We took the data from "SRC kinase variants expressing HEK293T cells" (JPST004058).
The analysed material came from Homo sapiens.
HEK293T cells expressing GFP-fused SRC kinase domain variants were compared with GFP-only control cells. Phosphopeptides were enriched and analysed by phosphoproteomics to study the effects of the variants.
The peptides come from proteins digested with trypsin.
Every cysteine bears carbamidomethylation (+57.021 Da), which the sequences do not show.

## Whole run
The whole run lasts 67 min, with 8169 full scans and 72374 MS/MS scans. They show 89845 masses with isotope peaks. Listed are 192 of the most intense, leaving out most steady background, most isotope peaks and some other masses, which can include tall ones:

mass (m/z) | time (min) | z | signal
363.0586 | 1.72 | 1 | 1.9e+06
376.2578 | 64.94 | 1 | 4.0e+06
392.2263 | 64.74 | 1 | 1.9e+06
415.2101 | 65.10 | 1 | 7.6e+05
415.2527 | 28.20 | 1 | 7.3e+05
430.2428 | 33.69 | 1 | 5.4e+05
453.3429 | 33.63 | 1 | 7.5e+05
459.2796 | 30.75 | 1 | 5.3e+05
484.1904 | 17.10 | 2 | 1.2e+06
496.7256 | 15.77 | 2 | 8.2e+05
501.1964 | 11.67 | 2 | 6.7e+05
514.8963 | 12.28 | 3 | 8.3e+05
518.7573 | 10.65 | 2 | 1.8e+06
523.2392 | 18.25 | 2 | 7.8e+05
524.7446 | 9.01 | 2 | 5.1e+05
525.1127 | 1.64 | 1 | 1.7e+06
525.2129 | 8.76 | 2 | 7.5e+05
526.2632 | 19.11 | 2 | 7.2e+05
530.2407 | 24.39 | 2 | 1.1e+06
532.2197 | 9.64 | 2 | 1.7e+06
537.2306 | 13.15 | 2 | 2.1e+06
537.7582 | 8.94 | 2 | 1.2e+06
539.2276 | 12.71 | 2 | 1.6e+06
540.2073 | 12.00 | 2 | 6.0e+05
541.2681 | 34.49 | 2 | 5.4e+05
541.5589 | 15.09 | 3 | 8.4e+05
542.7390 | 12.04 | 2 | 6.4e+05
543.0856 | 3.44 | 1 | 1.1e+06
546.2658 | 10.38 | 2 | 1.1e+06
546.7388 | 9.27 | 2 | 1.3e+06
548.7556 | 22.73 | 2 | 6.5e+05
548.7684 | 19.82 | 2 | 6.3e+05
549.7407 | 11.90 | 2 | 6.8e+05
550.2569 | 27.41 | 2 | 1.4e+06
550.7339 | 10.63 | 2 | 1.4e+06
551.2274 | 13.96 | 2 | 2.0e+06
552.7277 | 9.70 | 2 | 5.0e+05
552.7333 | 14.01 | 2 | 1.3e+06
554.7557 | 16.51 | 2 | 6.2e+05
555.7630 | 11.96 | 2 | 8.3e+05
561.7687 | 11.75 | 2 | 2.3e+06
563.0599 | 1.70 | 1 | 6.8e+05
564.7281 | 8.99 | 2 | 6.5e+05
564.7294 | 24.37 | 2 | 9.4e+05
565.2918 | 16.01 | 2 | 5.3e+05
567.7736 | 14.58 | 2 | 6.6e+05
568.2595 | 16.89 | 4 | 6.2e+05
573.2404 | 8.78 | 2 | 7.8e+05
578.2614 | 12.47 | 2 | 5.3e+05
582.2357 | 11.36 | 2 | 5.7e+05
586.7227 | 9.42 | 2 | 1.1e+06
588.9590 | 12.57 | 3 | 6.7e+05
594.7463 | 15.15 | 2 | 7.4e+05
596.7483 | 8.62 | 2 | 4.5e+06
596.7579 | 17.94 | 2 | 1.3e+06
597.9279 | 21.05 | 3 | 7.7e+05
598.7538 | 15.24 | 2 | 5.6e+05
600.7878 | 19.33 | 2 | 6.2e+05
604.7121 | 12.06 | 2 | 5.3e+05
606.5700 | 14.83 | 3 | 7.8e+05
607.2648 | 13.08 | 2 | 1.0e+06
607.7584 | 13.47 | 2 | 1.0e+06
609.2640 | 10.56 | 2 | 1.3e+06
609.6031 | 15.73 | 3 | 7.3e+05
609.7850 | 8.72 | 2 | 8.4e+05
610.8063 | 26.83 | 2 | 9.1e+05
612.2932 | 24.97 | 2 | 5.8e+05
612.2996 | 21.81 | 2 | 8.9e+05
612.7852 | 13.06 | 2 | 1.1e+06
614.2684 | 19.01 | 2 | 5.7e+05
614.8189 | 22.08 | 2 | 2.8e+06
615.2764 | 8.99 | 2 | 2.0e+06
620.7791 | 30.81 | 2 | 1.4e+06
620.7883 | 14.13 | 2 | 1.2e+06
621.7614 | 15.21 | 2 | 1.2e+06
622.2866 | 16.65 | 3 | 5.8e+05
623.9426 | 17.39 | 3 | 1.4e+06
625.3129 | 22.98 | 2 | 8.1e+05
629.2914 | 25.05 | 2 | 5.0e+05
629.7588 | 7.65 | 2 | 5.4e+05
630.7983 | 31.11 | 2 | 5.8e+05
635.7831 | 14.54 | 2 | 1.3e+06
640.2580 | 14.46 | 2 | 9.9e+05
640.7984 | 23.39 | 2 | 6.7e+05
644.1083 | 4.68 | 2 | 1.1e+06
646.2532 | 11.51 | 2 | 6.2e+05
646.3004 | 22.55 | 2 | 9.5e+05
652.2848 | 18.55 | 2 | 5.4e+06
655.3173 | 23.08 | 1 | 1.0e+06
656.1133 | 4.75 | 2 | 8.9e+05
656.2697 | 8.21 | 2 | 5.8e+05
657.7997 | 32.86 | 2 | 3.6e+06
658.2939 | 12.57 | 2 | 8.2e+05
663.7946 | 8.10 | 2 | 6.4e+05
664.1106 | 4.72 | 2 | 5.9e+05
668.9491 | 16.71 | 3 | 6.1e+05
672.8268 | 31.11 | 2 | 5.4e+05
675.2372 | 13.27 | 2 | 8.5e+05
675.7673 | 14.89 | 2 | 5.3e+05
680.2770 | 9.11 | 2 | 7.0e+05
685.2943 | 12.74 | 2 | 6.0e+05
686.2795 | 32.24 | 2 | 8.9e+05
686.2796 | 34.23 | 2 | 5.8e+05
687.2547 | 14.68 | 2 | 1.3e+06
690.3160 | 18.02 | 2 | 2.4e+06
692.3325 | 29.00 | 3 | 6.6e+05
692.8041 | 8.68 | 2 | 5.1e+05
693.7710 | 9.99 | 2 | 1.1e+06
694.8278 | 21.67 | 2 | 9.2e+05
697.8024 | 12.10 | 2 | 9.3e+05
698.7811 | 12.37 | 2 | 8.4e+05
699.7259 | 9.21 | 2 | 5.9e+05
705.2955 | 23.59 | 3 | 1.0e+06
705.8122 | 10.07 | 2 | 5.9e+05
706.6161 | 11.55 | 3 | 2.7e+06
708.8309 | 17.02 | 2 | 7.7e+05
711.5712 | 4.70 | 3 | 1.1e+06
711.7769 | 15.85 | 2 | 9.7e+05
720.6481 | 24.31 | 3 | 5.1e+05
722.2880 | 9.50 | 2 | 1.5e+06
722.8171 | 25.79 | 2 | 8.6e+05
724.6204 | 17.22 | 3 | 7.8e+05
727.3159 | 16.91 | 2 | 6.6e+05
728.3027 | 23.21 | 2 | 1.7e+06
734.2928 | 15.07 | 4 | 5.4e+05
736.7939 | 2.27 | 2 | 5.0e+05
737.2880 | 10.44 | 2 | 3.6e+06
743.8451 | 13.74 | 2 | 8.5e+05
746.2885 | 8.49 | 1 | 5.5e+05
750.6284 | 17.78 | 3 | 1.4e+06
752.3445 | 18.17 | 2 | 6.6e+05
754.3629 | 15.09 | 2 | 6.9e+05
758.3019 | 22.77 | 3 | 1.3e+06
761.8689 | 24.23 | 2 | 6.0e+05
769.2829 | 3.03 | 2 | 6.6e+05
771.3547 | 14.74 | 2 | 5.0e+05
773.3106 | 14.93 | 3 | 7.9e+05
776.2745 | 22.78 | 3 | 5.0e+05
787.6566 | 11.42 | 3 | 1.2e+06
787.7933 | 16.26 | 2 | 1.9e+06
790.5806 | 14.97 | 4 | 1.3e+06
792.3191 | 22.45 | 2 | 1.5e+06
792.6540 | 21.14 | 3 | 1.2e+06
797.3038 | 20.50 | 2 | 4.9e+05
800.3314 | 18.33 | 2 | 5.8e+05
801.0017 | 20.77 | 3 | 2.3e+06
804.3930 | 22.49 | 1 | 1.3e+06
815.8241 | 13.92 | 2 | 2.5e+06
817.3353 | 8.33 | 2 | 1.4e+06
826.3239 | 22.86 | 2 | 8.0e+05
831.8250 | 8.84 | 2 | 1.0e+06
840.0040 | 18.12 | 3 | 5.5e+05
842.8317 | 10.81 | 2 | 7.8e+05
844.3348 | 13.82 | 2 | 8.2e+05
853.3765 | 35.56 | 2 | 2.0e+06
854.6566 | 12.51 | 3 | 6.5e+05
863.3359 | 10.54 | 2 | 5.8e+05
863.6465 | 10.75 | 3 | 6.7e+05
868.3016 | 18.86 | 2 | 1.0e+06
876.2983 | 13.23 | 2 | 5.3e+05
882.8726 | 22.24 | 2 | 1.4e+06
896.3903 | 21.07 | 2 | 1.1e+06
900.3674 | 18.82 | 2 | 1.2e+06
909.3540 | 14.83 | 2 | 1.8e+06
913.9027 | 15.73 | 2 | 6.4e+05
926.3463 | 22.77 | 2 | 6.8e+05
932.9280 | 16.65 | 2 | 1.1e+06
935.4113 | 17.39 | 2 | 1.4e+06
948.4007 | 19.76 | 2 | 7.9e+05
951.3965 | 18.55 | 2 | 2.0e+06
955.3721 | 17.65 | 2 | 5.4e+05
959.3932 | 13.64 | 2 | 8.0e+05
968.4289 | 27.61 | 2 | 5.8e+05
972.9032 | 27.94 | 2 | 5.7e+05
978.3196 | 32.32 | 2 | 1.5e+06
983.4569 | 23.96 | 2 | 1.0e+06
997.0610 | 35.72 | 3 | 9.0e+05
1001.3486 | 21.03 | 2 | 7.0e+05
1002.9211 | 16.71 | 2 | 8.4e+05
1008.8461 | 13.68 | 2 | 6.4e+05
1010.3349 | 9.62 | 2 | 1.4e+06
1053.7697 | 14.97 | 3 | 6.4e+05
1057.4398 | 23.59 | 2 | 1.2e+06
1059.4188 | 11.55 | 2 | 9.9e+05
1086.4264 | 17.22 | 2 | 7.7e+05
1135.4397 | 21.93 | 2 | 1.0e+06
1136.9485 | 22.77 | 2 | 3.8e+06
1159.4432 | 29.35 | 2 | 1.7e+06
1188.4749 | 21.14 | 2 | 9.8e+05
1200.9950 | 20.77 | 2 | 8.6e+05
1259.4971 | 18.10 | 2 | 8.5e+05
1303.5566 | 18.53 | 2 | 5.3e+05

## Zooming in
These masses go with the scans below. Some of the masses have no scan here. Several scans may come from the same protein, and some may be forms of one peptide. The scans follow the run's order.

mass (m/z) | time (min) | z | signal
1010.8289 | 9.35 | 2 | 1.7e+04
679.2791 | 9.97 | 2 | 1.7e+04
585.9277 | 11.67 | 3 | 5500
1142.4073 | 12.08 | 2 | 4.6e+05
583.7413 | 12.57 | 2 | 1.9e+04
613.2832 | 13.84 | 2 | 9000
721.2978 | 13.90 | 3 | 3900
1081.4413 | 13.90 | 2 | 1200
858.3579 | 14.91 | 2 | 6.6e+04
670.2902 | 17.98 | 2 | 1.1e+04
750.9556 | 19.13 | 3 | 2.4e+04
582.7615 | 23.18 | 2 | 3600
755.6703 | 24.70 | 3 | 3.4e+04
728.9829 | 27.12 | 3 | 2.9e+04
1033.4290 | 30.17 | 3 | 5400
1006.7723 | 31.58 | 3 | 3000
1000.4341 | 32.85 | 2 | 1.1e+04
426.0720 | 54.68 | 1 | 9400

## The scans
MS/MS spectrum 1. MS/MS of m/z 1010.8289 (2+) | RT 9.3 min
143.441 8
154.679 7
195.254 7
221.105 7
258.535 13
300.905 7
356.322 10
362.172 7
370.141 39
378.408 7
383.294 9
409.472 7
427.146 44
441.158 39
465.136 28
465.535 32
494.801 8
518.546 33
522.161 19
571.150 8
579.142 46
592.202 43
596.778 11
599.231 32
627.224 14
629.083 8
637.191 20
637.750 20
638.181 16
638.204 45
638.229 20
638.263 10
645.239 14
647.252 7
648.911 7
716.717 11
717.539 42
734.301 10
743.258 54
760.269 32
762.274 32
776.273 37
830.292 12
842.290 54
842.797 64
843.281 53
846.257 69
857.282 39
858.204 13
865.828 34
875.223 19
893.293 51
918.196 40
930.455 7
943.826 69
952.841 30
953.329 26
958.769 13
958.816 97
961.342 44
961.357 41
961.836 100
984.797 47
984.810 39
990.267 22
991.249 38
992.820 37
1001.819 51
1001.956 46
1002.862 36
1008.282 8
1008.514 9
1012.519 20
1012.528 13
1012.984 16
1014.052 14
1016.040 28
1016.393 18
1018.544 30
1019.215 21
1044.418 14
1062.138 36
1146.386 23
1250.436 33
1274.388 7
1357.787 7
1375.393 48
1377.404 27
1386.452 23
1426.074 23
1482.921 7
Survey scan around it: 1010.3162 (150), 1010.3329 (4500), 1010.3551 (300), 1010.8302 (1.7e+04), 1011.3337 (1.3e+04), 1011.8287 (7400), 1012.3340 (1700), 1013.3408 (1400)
Labelled peaks: -
Potential peptides: unassigned

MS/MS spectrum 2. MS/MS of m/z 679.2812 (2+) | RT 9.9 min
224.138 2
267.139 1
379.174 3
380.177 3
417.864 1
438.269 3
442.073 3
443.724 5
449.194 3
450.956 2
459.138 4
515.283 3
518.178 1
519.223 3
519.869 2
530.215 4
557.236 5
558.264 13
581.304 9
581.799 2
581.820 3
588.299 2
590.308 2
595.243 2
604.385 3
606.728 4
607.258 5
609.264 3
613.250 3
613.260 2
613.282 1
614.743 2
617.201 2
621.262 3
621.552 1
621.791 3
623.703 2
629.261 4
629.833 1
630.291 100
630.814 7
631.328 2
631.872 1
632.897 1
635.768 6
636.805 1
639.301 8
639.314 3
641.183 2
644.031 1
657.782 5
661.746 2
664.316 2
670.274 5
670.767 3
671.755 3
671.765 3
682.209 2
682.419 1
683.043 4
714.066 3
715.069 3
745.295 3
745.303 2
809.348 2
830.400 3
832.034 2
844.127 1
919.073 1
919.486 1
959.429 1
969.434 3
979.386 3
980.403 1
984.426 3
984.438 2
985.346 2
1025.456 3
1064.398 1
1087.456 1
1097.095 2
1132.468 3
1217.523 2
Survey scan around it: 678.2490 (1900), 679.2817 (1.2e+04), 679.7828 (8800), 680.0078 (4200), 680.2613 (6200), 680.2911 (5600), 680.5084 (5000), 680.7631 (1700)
Labelled peaks:
613.260: y(5)
979.386: y(8)
607.258: y(10)++
635.768: y(11)++
379.174: b(4)
617.201: b(6)
745.303: b(7)
515.283: y(5)-H3PO4
595.243: y(5)-H2O
558.264: y(10)-H3PO4++
519.223: b(6)-H3PO4
984.426: b(10)-H3PO4
1064.398: b(10)-H2O
557.236: b(11)-H3PO4++
630.291: precursor-H3PO4++
670.274: precursor-H2O++
670.767: precursor-NH3++
459.138: internal-GPHS[+79.9663]
Potential peptides:
* SGPHS[+79.9663]AKGS[+79.9663]LEK (firm)
Source protein: Cystathionine beta-synthase (CBS, P35520)

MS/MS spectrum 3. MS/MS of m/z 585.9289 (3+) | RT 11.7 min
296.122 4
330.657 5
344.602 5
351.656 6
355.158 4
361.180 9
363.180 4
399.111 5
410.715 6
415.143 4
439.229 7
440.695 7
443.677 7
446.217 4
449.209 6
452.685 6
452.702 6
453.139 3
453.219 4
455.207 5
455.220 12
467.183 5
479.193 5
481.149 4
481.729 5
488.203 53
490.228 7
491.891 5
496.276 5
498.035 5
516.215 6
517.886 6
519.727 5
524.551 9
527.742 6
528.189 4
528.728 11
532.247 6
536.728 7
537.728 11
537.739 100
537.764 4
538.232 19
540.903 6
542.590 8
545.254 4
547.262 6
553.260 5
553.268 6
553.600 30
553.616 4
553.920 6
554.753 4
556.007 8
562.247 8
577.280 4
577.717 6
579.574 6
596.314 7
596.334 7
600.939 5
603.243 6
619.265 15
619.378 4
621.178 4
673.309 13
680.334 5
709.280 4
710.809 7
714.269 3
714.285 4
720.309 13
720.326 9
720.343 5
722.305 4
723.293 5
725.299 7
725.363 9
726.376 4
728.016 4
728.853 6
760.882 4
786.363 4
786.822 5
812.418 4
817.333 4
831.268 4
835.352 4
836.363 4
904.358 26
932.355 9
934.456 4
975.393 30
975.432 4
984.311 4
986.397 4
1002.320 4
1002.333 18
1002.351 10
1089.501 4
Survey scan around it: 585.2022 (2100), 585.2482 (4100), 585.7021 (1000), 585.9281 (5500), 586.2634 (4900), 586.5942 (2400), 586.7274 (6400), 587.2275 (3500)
Labelled peaks:
596.314: y(5)
725.363: y(6)
363.180: y(6)++
455.220: y(8)++
603.243: y(10)++
722.305: y(12)++
524.551: y(13)+++
562.247: y(14)+++
680.334: b(6)
516.215: b(9)++
446.217: y(8)-H2O++
673.309: y(12)-H3PO4++
553.268: precursor-H3PO4+++
Potential peptides:
* ALQHTES[+79.9663]PSETNKPH (speculative)
* ALQHTESPS[+79.9663]ETNKPH (speculative)
Too few site-determining ions to place the modification firmly.
Source protein: E3 ubiquitin-protein ligase TRIP12 (TRIP12, Q14669), if the peptide is right

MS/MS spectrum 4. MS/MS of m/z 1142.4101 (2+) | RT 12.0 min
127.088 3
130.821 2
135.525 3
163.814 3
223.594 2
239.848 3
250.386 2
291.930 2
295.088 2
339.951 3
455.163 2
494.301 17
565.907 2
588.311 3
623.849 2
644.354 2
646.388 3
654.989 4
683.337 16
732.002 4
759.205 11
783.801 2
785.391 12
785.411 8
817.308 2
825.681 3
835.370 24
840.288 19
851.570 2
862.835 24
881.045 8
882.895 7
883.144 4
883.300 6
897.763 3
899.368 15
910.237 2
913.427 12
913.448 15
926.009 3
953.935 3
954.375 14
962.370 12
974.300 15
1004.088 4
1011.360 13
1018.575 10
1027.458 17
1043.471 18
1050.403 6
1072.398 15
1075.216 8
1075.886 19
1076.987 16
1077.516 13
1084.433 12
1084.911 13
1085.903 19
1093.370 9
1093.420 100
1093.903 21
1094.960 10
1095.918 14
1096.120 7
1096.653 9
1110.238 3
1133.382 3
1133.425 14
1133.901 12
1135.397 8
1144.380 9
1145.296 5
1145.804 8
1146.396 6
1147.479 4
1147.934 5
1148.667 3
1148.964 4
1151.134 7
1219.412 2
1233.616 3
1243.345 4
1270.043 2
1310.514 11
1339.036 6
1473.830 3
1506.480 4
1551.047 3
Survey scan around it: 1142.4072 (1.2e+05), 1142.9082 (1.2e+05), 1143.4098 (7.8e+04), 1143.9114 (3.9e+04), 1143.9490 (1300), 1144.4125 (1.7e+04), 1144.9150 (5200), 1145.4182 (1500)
Labelled peaks:
759.205: y(6)
974.300: y(8)
683.337: b(6)
913.427: b(8)
1310.514: b(11)
1011.360: b(17)++
1075.886: b(18)++
1144.380: y(10)-H3PO4
962.370: b(17)-H3PO4++
1093.420: precursor-H3PO4++
1133.901: precursor-NH3++
Potential peptides:
* KPAQEETEETS[+79.9663]SQES[+79.9663]AEED (tentative)
* KPAQEETEET[+79.9663]SSQES[+79.9663]AEED (speculative)
* KPAQEETEETSS[+79.9663]QES[+79.9663]AEED (speculative)
Too few site-determining ions to place the modification firmly.
Source protein: High mobility group protein HMGI-C (HMGA2, P52926), if the peptide is right

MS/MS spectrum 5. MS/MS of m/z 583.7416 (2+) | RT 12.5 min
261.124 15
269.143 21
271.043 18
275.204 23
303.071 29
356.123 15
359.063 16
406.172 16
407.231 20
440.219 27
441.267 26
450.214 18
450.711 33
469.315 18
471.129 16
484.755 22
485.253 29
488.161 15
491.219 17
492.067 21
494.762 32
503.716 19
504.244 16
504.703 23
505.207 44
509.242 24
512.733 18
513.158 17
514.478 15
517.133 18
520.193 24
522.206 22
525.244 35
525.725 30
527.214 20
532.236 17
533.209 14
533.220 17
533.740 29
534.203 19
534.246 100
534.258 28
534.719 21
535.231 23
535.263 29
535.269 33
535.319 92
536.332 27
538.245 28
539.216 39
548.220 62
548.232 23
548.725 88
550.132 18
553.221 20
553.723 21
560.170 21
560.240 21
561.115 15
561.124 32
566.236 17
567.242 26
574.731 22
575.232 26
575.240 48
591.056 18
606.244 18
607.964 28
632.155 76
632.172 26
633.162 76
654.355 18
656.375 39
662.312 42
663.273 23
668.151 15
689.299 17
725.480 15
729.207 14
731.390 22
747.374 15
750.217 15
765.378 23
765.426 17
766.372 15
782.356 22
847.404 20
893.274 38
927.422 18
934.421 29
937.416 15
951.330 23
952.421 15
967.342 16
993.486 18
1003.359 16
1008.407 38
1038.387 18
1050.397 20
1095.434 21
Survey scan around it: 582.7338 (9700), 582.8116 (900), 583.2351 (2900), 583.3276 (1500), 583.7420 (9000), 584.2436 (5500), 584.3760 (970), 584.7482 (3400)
Labelled peaks:
275.204: y(2)
535.319: y(4)
765.378: y(6)
1008.407: y(7)
504.703: y(7)++
1095.434: y(8)
548.220: y(8)++
517.133: b(4)
632.155: b(5)
729.207: b(6)
539.216: y(8)-H2O++
574.731: precursor-H2O++
575.232: precursor-NH3++
Potential peptides:
* ASY[+79.9663]DDPYKK (firm)
Source protein: RNA-binding protein 14 (RBM14, Q96PK6)

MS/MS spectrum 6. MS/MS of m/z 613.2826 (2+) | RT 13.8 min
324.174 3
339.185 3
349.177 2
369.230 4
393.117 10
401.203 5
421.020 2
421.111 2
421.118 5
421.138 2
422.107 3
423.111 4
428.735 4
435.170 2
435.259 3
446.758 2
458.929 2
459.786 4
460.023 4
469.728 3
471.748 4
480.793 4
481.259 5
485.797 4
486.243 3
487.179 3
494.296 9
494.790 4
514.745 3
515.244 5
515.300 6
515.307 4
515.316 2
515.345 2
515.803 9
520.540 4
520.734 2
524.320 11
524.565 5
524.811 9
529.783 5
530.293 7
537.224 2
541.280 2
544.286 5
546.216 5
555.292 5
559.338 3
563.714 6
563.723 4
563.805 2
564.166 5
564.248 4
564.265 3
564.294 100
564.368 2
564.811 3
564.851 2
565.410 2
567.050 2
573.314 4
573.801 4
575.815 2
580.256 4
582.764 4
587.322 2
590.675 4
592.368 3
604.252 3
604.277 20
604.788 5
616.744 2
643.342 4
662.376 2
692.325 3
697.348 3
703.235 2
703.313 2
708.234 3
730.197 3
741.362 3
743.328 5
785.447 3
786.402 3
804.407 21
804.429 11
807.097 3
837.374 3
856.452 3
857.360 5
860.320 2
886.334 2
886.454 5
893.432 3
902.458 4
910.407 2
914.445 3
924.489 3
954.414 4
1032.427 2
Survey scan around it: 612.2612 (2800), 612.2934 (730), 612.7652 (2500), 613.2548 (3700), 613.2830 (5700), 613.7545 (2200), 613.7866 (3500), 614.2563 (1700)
Labelled peaks:
369.230: y(3)
692.325: y(5)
481.259: y(7)++
529.783: y(8)++
857.360: b(6)
954.414: b(7)
480.793: y(8)-H3PO4++
592.368: b(5)-H3PO4
564.294: precursor-H3PO4++
604.277: precursor-H2O++
Potential peptides:
* S[+79.9663]PLRRS[+79.9663]PPR (tentative)
Source protein: RNA-binding protein 14 (RBM14, Q96PK6), if the peptide is right

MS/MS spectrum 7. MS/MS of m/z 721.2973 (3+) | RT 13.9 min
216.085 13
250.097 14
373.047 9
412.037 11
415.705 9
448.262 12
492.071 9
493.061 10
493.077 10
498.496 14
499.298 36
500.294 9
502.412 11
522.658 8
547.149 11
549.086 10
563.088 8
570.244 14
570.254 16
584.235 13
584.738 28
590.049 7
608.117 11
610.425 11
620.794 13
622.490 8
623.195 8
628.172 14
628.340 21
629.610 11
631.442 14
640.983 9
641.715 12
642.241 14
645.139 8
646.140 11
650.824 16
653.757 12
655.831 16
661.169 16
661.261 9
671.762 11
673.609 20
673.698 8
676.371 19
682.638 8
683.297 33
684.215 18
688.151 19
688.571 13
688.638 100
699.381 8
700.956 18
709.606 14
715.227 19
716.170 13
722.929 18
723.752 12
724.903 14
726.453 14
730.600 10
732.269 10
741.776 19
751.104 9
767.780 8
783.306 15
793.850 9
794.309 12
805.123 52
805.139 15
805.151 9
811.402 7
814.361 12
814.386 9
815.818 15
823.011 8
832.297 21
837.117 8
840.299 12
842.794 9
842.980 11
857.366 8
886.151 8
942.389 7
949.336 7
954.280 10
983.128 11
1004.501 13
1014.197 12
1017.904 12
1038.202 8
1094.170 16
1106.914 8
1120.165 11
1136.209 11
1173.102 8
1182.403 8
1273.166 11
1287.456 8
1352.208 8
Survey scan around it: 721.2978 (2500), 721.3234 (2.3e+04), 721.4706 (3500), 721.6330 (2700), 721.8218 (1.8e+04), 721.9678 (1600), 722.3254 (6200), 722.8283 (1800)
Labelled peaks:
499.298: y(4)
628.340: y(5)
699.381: y(6)
584.235: b(9)++
732.269: b(11)++
767.780: b(12)++
832.297: b(13)++
811.402: b(7)-H3PO4
723.752: b(11)-NH3++
783.306: b(13)-H3PO4++
688.638: precursor-H3PO4+++
Potential peptides:
* KQAREES[+79.9663]EES[+79.9663]EAEPVQR (good)
Source protein: HIRA-interacting protein 3 (HIRIP3, Q9BW71)

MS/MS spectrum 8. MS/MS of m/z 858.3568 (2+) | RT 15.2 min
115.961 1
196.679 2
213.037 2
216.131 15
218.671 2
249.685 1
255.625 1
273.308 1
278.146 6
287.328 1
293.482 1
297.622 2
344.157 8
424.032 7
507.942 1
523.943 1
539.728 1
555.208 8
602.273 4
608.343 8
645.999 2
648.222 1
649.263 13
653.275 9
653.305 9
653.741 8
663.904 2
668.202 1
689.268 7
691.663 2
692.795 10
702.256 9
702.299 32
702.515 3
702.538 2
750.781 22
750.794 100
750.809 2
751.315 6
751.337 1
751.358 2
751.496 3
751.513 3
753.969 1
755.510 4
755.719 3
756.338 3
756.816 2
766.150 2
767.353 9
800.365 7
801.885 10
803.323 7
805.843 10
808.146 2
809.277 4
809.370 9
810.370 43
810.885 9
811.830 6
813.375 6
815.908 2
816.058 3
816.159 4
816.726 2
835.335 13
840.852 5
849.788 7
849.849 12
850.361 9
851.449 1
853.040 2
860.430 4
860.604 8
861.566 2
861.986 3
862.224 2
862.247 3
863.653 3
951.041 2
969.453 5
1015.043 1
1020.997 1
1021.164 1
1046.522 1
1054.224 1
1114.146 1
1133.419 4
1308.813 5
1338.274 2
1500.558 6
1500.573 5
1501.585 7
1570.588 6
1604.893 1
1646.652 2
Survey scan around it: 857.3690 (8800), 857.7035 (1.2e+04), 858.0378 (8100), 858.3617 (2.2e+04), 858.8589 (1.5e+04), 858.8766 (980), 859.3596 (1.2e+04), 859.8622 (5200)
Labelled peaks:
649.263: y(5)
653.741: y(10)++
702.256: y(11)++
1500.573: y(12)
750.794: y(12)++
216.131: b(2)
608.343: b(6)
805.843: y(13)-H2O++
809.370: precursor-H3PO4++
849.849: precursor-NH3++
1501.585: y(12) iso1
Potential peptides:
* SKPPPTY[+79.9663]ESEEEDK (fair)
* SKPPPTYES[+79.9663]EEEDK (speculative)
Too few site-determining ions to place the modification firmly.
Source protein: Bromodomain-containing protein 4 (BRD4, O60885)

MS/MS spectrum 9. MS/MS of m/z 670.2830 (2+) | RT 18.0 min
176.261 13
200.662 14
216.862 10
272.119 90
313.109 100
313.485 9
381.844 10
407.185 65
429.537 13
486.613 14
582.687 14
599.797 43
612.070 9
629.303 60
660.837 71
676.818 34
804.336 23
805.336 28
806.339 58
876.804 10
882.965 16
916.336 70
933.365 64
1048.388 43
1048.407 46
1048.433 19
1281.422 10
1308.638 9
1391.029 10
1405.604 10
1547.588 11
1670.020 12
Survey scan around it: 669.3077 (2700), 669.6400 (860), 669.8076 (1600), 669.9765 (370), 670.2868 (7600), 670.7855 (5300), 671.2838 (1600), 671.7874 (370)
Labelled peaks:
804.336: y(6)
933.365: y(7)
1048.407: y(8)
407.185: b(3)
916.336: y(7)-NH3
Potential peptides:
* YKDESDY[+79.9663]ALR (good)
Source protein: Protein SPT2 homolog (SPTY2D1, Q68D10)

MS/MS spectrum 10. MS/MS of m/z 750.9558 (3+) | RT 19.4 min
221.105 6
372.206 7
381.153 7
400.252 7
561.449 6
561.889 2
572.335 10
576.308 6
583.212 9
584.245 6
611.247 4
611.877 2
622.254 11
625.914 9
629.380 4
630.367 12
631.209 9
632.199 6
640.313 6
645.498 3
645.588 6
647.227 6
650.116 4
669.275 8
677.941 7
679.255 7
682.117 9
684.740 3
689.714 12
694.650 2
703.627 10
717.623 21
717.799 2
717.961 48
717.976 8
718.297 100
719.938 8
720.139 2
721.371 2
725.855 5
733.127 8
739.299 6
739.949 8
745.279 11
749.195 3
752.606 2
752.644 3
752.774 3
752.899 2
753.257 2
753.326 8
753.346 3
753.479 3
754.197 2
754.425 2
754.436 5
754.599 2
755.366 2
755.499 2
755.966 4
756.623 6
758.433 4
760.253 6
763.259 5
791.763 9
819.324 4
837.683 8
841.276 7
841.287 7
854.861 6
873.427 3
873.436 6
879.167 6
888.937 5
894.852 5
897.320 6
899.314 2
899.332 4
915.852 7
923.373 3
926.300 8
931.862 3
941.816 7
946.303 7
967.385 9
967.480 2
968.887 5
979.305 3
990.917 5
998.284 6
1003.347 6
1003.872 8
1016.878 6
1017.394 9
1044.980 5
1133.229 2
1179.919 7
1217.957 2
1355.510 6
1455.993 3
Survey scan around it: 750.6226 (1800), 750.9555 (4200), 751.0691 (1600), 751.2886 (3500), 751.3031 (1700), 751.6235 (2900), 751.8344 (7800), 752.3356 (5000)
Labelled peaks: -
Potential peptides: not identified

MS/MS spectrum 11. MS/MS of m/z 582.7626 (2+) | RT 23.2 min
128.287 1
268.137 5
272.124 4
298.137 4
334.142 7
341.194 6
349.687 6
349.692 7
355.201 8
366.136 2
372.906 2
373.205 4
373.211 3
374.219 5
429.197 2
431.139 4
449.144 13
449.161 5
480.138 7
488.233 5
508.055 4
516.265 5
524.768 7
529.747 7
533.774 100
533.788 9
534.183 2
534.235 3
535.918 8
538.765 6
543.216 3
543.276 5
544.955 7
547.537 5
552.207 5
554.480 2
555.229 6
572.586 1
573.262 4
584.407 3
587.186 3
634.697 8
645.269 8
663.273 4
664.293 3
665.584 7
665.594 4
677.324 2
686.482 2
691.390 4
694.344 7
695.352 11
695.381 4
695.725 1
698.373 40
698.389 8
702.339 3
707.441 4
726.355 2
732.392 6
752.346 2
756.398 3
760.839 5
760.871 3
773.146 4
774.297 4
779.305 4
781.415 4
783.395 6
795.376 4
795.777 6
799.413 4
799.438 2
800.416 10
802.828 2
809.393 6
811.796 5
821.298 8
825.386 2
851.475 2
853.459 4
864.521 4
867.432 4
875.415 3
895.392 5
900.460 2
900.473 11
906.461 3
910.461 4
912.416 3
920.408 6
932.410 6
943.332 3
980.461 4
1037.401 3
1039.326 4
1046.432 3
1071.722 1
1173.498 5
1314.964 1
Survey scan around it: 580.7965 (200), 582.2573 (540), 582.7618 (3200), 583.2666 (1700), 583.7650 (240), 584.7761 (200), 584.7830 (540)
Labelled peaks:
373.211: y(3)
488.233: y(4)
698.373: y(6)
349.692: y(6)++
799.413: y(7)
900.473: y(8)
355.201: y(3)-H2O
781.415: y(7)-H2O
449.144: b(4)-H2O
694.344: b(7)-H3PO4
774.297: b(7)-H2O
533.774: precursor-H3PO4++
Potential peptides:
* S[+79.9663]PTTPIDPEK (firm)
Source protein: Calmodulin-regulated spectrin-associated protein 2 (CAMSAP2, Q08AD1)

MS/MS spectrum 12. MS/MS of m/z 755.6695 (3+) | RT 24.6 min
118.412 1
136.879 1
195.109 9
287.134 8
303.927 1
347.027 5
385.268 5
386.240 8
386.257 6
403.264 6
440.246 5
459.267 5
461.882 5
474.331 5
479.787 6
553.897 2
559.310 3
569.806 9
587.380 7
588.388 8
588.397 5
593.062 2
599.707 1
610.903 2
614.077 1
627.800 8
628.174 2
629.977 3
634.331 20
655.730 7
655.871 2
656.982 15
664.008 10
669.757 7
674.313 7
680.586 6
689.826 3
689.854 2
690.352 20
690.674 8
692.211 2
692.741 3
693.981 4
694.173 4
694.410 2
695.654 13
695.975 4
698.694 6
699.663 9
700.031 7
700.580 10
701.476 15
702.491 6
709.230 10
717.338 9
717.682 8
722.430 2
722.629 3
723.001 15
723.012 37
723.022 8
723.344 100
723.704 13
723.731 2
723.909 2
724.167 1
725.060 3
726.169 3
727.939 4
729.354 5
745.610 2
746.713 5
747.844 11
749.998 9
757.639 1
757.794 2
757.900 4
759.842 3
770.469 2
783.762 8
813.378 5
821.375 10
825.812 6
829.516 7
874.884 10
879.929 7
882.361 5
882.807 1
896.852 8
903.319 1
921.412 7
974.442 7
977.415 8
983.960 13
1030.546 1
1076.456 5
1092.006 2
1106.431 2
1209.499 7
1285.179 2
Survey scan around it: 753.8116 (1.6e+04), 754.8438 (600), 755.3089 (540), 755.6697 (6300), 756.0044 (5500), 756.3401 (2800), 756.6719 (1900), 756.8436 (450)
Labelled peaks:
403.264: y(3)
587.380: y(5)
829.516: y(7)
479.787: y(8)++
627.800: y(10)++
882.361: b(7)
386.240: y(3)-NH3
747.844: y(12)-NH3++
879.929: y(15)-H3PO4++
983.960: y(16)-H2O++
440.246: b(4)-H3PO4
669.757: b(11)-H3PO4++
723.012: precursor-H3PO4+++
749.998: precursor-NH3+++
Potential peptides:
* S[+79.9663]LKESEQES[+79.9663]EEEILAQKK (fair)
* SLKES[+79.9663]EQES[+79.9663]EEEILAQKK (speculative)
Too few site-determining ions to place the modification firmly.
Source protein: HIRA-interacting protein 3 (HIRIP3, Q9BW71)

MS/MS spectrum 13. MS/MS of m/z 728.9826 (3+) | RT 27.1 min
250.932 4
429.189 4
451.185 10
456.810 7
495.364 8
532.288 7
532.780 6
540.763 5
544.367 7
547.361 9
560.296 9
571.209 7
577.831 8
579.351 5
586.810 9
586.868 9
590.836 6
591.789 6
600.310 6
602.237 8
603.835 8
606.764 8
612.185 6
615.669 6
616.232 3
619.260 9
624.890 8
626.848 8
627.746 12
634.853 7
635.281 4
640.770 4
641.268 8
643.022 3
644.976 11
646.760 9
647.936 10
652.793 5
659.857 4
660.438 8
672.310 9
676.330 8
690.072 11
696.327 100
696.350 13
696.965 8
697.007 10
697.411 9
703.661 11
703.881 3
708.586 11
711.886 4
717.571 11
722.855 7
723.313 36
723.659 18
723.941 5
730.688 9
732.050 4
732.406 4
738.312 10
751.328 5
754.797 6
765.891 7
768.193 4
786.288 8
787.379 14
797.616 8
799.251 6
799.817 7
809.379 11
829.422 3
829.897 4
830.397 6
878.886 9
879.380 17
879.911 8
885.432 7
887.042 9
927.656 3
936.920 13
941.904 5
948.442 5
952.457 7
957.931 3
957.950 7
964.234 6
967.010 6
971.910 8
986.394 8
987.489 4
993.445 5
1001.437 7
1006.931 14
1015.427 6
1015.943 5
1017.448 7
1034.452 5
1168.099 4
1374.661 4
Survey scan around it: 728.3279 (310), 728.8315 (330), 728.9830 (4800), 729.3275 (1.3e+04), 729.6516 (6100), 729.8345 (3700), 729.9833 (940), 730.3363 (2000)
Labelled peaks:
429.189: y(3)
641.268: y(5)
738.312: y(6)
722.855: y(12)++
787.379: y(13)++
619.260: y(15)+++
612.185: b(5)
878.886: b(15)++
971.910: b(16)++
1015.427: b(17)++
936.920: y(16)-H3PO4++
993.445: y(17)-H3PO4++
829.897: b(15)-H3PO4++
1006.931: b(17)-NH3++
696.327: precursor-H3PO4+++
723.313: precursor-NH3+++
830.397: b(15)-H3PO4++ iso1
879.380: b(15)++ iso1
Potential peptides:
* TLDS[+79.9663]DEERPRPAPPDWSH (tentative)
Source protein: HIRA-interacting protein 3 (HIRIP3, Q9BW71), if the peptide is right

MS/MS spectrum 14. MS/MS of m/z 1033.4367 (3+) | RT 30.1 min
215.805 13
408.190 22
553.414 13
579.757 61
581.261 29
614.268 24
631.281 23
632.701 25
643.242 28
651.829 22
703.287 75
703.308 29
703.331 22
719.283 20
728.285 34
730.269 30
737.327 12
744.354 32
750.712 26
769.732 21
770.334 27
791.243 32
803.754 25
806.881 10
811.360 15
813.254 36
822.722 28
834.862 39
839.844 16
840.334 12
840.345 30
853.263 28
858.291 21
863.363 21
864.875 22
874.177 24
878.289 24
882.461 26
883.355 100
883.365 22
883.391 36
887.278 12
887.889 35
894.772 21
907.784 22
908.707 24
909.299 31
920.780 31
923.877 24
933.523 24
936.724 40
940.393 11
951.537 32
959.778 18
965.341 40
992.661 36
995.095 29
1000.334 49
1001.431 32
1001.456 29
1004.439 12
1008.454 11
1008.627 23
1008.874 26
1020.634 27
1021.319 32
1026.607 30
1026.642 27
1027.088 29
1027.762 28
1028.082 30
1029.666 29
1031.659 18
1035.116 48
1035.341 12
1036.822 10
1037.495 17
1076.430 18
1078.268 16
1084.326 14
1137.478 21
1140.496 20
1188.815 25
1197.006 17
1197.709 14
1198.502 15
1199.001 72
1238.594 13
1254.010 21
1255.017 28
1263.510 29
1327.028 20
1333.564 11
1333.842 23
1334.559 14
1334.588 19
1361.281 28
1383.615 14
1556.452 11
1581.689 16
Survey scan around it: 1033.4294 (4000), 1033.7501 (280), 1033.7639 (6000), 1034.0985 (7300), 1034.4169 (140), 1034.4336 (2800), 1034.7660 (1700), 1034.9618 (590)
Labelled peaks:
863.363: y(6)
579.757: y(9)++
839.844: y(13)++
883.355: y(14)++
1198.502: y(20)++
1327.028: y(22)++
703.287: b(7)
1333.564: b(13)
1140.496: y(9)-H2O
614.268: y(10)-H3PO4++
923.877: y(15)-H2O++
1254.010: y(21)-H2O++
940.393: b(10)-H3PO4
1027.762: precursor-NH3+++
840.345: y(13)++ iso1
1334.559: b(13) iso1
Potential peptides:
* TSADAQEPAS[+79.9663]PVVSPQQS[+79.9663]PPTS[+79.9663]PHTWR (speculative)
* TSADAQEPAS[+79.9663]PVVSPQQS[+79.9663]PPTSPHT[+79.9663]WR (speculative)
Too few site-determining ions to place the modification firmly.
Source protein: RalBP1-associated Eps domain-containing protein 1 (REPS1, Q96D71), if the peptide is right

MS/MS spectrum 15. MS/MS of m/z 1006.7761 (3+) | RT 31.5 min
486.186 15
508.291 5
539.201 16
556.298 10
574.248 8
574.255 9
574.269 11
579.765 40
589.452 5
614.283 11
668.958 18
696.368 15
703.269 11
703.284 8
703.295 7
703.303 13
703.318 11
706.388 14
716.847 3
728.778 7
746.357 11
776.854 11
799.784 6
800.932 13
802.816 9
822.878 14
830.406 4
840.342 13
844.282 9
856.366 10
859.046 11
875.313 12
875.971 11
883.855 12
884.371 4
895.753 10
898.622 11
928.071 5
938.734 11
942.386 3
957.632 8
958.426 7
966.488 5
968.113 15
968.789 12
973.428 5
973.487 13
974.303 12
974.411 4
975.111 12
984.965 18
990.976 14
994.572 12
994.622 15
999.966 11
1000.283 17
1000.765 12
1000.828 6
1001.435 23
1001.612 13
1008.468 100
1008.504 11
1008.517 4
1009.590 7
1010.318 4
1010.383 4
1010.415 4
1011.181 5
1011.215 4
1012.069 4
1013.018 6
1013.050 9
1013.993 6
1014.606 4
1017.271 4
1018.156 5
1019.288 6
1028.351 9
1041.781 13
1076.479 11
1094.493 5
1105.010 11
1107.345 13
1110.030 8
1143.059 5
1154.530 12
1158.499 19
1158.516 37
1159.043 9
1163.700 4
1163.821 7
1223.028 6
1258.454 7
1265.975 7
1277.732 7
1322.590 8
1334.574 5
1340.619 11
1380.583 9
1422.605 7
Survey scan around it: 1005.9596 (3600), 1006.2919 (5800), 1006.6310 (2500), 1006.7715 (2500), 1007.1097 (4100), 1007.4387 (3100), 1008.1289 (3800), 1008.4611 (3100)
Labelled peaks:
696.368: y(5)
1158.516: y(9)
579.765: y(9)++
1223.028: y(21)++
1322.590: y(23)++
574.248: b(6)
703.284: b(7)
958.426: b(10)
1154.530: b(12)
1340.619: b(14)
1422.605: b(26)++
973.428: y(16)-H2O++
1000.765: precursor-H2O+++
Potential peptides:
* TSADAQEPASPVVSPQQS[+79.9663]PPTS[+79.9663]PHTWR (tentative)
* TSADAQEPAS[+79.9663]PVVSPQQSPPTS[+79.9663]PHTWR (speculative)
* TSADAQEPASPVVS[+79.9663]PQQSPPTS[+79.9663]PHTWR (speculative)
Too few site-determining ions to place the modification firmly.
Source protein: RalBP1-associated Eps domain-containing protein 1 (REPS1, Q96D71), if the peptide is right

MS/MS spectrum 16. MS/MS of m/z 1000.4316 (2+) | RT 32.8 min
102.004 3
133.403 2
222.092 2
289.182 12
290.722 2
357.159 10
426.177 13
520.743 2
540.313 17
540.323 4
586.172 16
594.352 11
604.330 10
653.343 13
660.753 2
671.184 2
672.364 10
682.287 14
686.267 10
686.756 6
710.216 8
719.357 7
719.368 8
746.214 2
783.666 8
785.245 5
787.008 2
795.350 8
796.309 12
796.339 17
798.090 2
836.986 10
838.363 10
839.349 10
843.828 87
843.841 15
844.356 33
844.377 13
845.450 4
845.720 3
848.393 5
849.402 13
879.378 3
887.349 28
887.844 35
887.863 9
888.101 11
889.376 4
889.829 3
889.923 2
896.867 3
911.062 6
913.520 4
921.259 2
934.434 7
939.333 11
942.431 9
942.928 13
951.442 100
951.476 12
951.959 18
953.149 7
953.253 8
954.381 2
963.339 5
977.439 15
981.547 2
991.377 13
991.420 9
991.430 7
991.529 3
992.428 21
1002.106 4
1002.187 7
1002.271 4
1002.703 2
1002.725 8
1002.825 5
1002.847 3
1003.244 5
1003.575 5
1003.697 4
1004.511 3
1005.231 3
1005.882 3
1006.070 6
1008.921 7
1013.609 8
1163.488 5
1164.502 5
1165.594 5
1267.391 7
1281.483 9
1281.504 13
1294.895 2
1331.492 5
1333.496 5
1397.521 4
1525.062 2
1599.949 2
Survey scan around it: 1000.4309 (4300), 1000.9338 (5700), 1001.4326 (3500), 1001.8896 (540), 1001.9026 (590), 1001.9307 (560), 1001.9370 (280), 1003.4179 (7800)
Labelled peaks:
289.182: y(3)
604.330: y(6)
719.357: y(7)
848.393: y(8)
977.439: y(9)
1163.488: y(11)
843.828: y(15)++
887.349: y(16)++
1281.504: b(11)
682.287: y(13)-H3PO4++
838.363: y(16)-H3PO4++
653.343: b(6)-NH3
951.442: precursor-H3PO4++
991.430: precursor-H2O++
357.159: internal-PQM
710.216: internal-PQMS[+79.9663]GE
887.844: y(16)++ iso1
Potential peptides:
* LLSPQMS[+79.9663]GEEEDSDLAAK (firm)
Source protein: Huntingtin (HTT, P42858)

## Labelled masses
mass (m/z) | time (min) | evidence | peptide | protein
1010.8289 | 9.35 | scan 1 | unlabelled | -
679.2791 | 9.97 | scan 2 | SGPHS[+79.9663]AKGS[+79.9663]LEK | CBS
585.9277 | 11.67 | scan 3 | ALQHTES[+79.9663]PSETNKPH (only a guess) | TRIP12, if the peptide is right
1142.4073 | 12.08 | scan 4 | KPAQEETEETS[+79.9663]SQES[+79.9663]AEED (only a guess) | HMGA2, if the peptide is right
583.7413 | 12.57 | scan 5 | ASY[+79.9663]DDPYKK | RBM14
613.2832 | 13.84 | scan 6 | S[+79.9663]PLRRS[+79.9663]PPR (only a guess) | RBM14, if the peptide is right
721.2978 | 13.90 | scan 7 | KQAREES[+79.9663]EES[+79.9663]EAEPVQR | HIRIP3
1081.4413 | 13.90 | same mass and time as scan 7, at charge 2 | KQAREES[+79.9663]EES[+79.9663]EAEPVQR | HIRIP3
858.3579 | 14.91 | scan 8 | SKPPPTY[+79.9663]ESEEEDK (site uncertain) | BRD4
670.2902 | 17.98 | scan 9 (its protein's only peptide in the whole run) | YKDESDY[+79.9663]ALR | SPTY2D1 (rests on one peptide)
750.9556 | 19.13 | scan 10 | unlabelled | -
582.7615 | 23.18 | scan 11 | S[+79.9663]PTTPIDPEK | CAMSAP2
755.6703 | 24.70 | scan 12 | S[+79.9663]LKESEQES[+79.9663]EEEILAQKK (site uncertain) | HIRIP3
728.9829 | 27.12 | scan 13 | TLDS[+79.9663]DEERPRPAPPDWSH (uncertain) | HIRIP3, if the peptide is right
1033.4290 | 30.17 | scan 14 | TSADAQEPAS[+79.9663]PVVSPQQS[+79.9663]PPTS[+79.9663]PHTWR (only a guess) | REPS1, if the peptide is right
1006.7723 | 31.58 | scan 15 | TSADAQEPASPVVSPQQS[+79.9663]PPTS[+79.9663]PHTWR (uncertain) | REPS1, if the peptide is right
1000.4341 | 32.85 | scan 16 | LLSPQMS[+79.9663]GEEEDSDLAAK | HTT
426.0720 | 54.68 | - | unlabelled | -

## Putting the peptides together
- Scans 7 and 12: 2 peptides of HIRA-interacting protein 3 (HIRIP3, Q9BW71). These scans cover residues 190-206 and 219-236 of its 556 residues. Scan 13 may belong here too.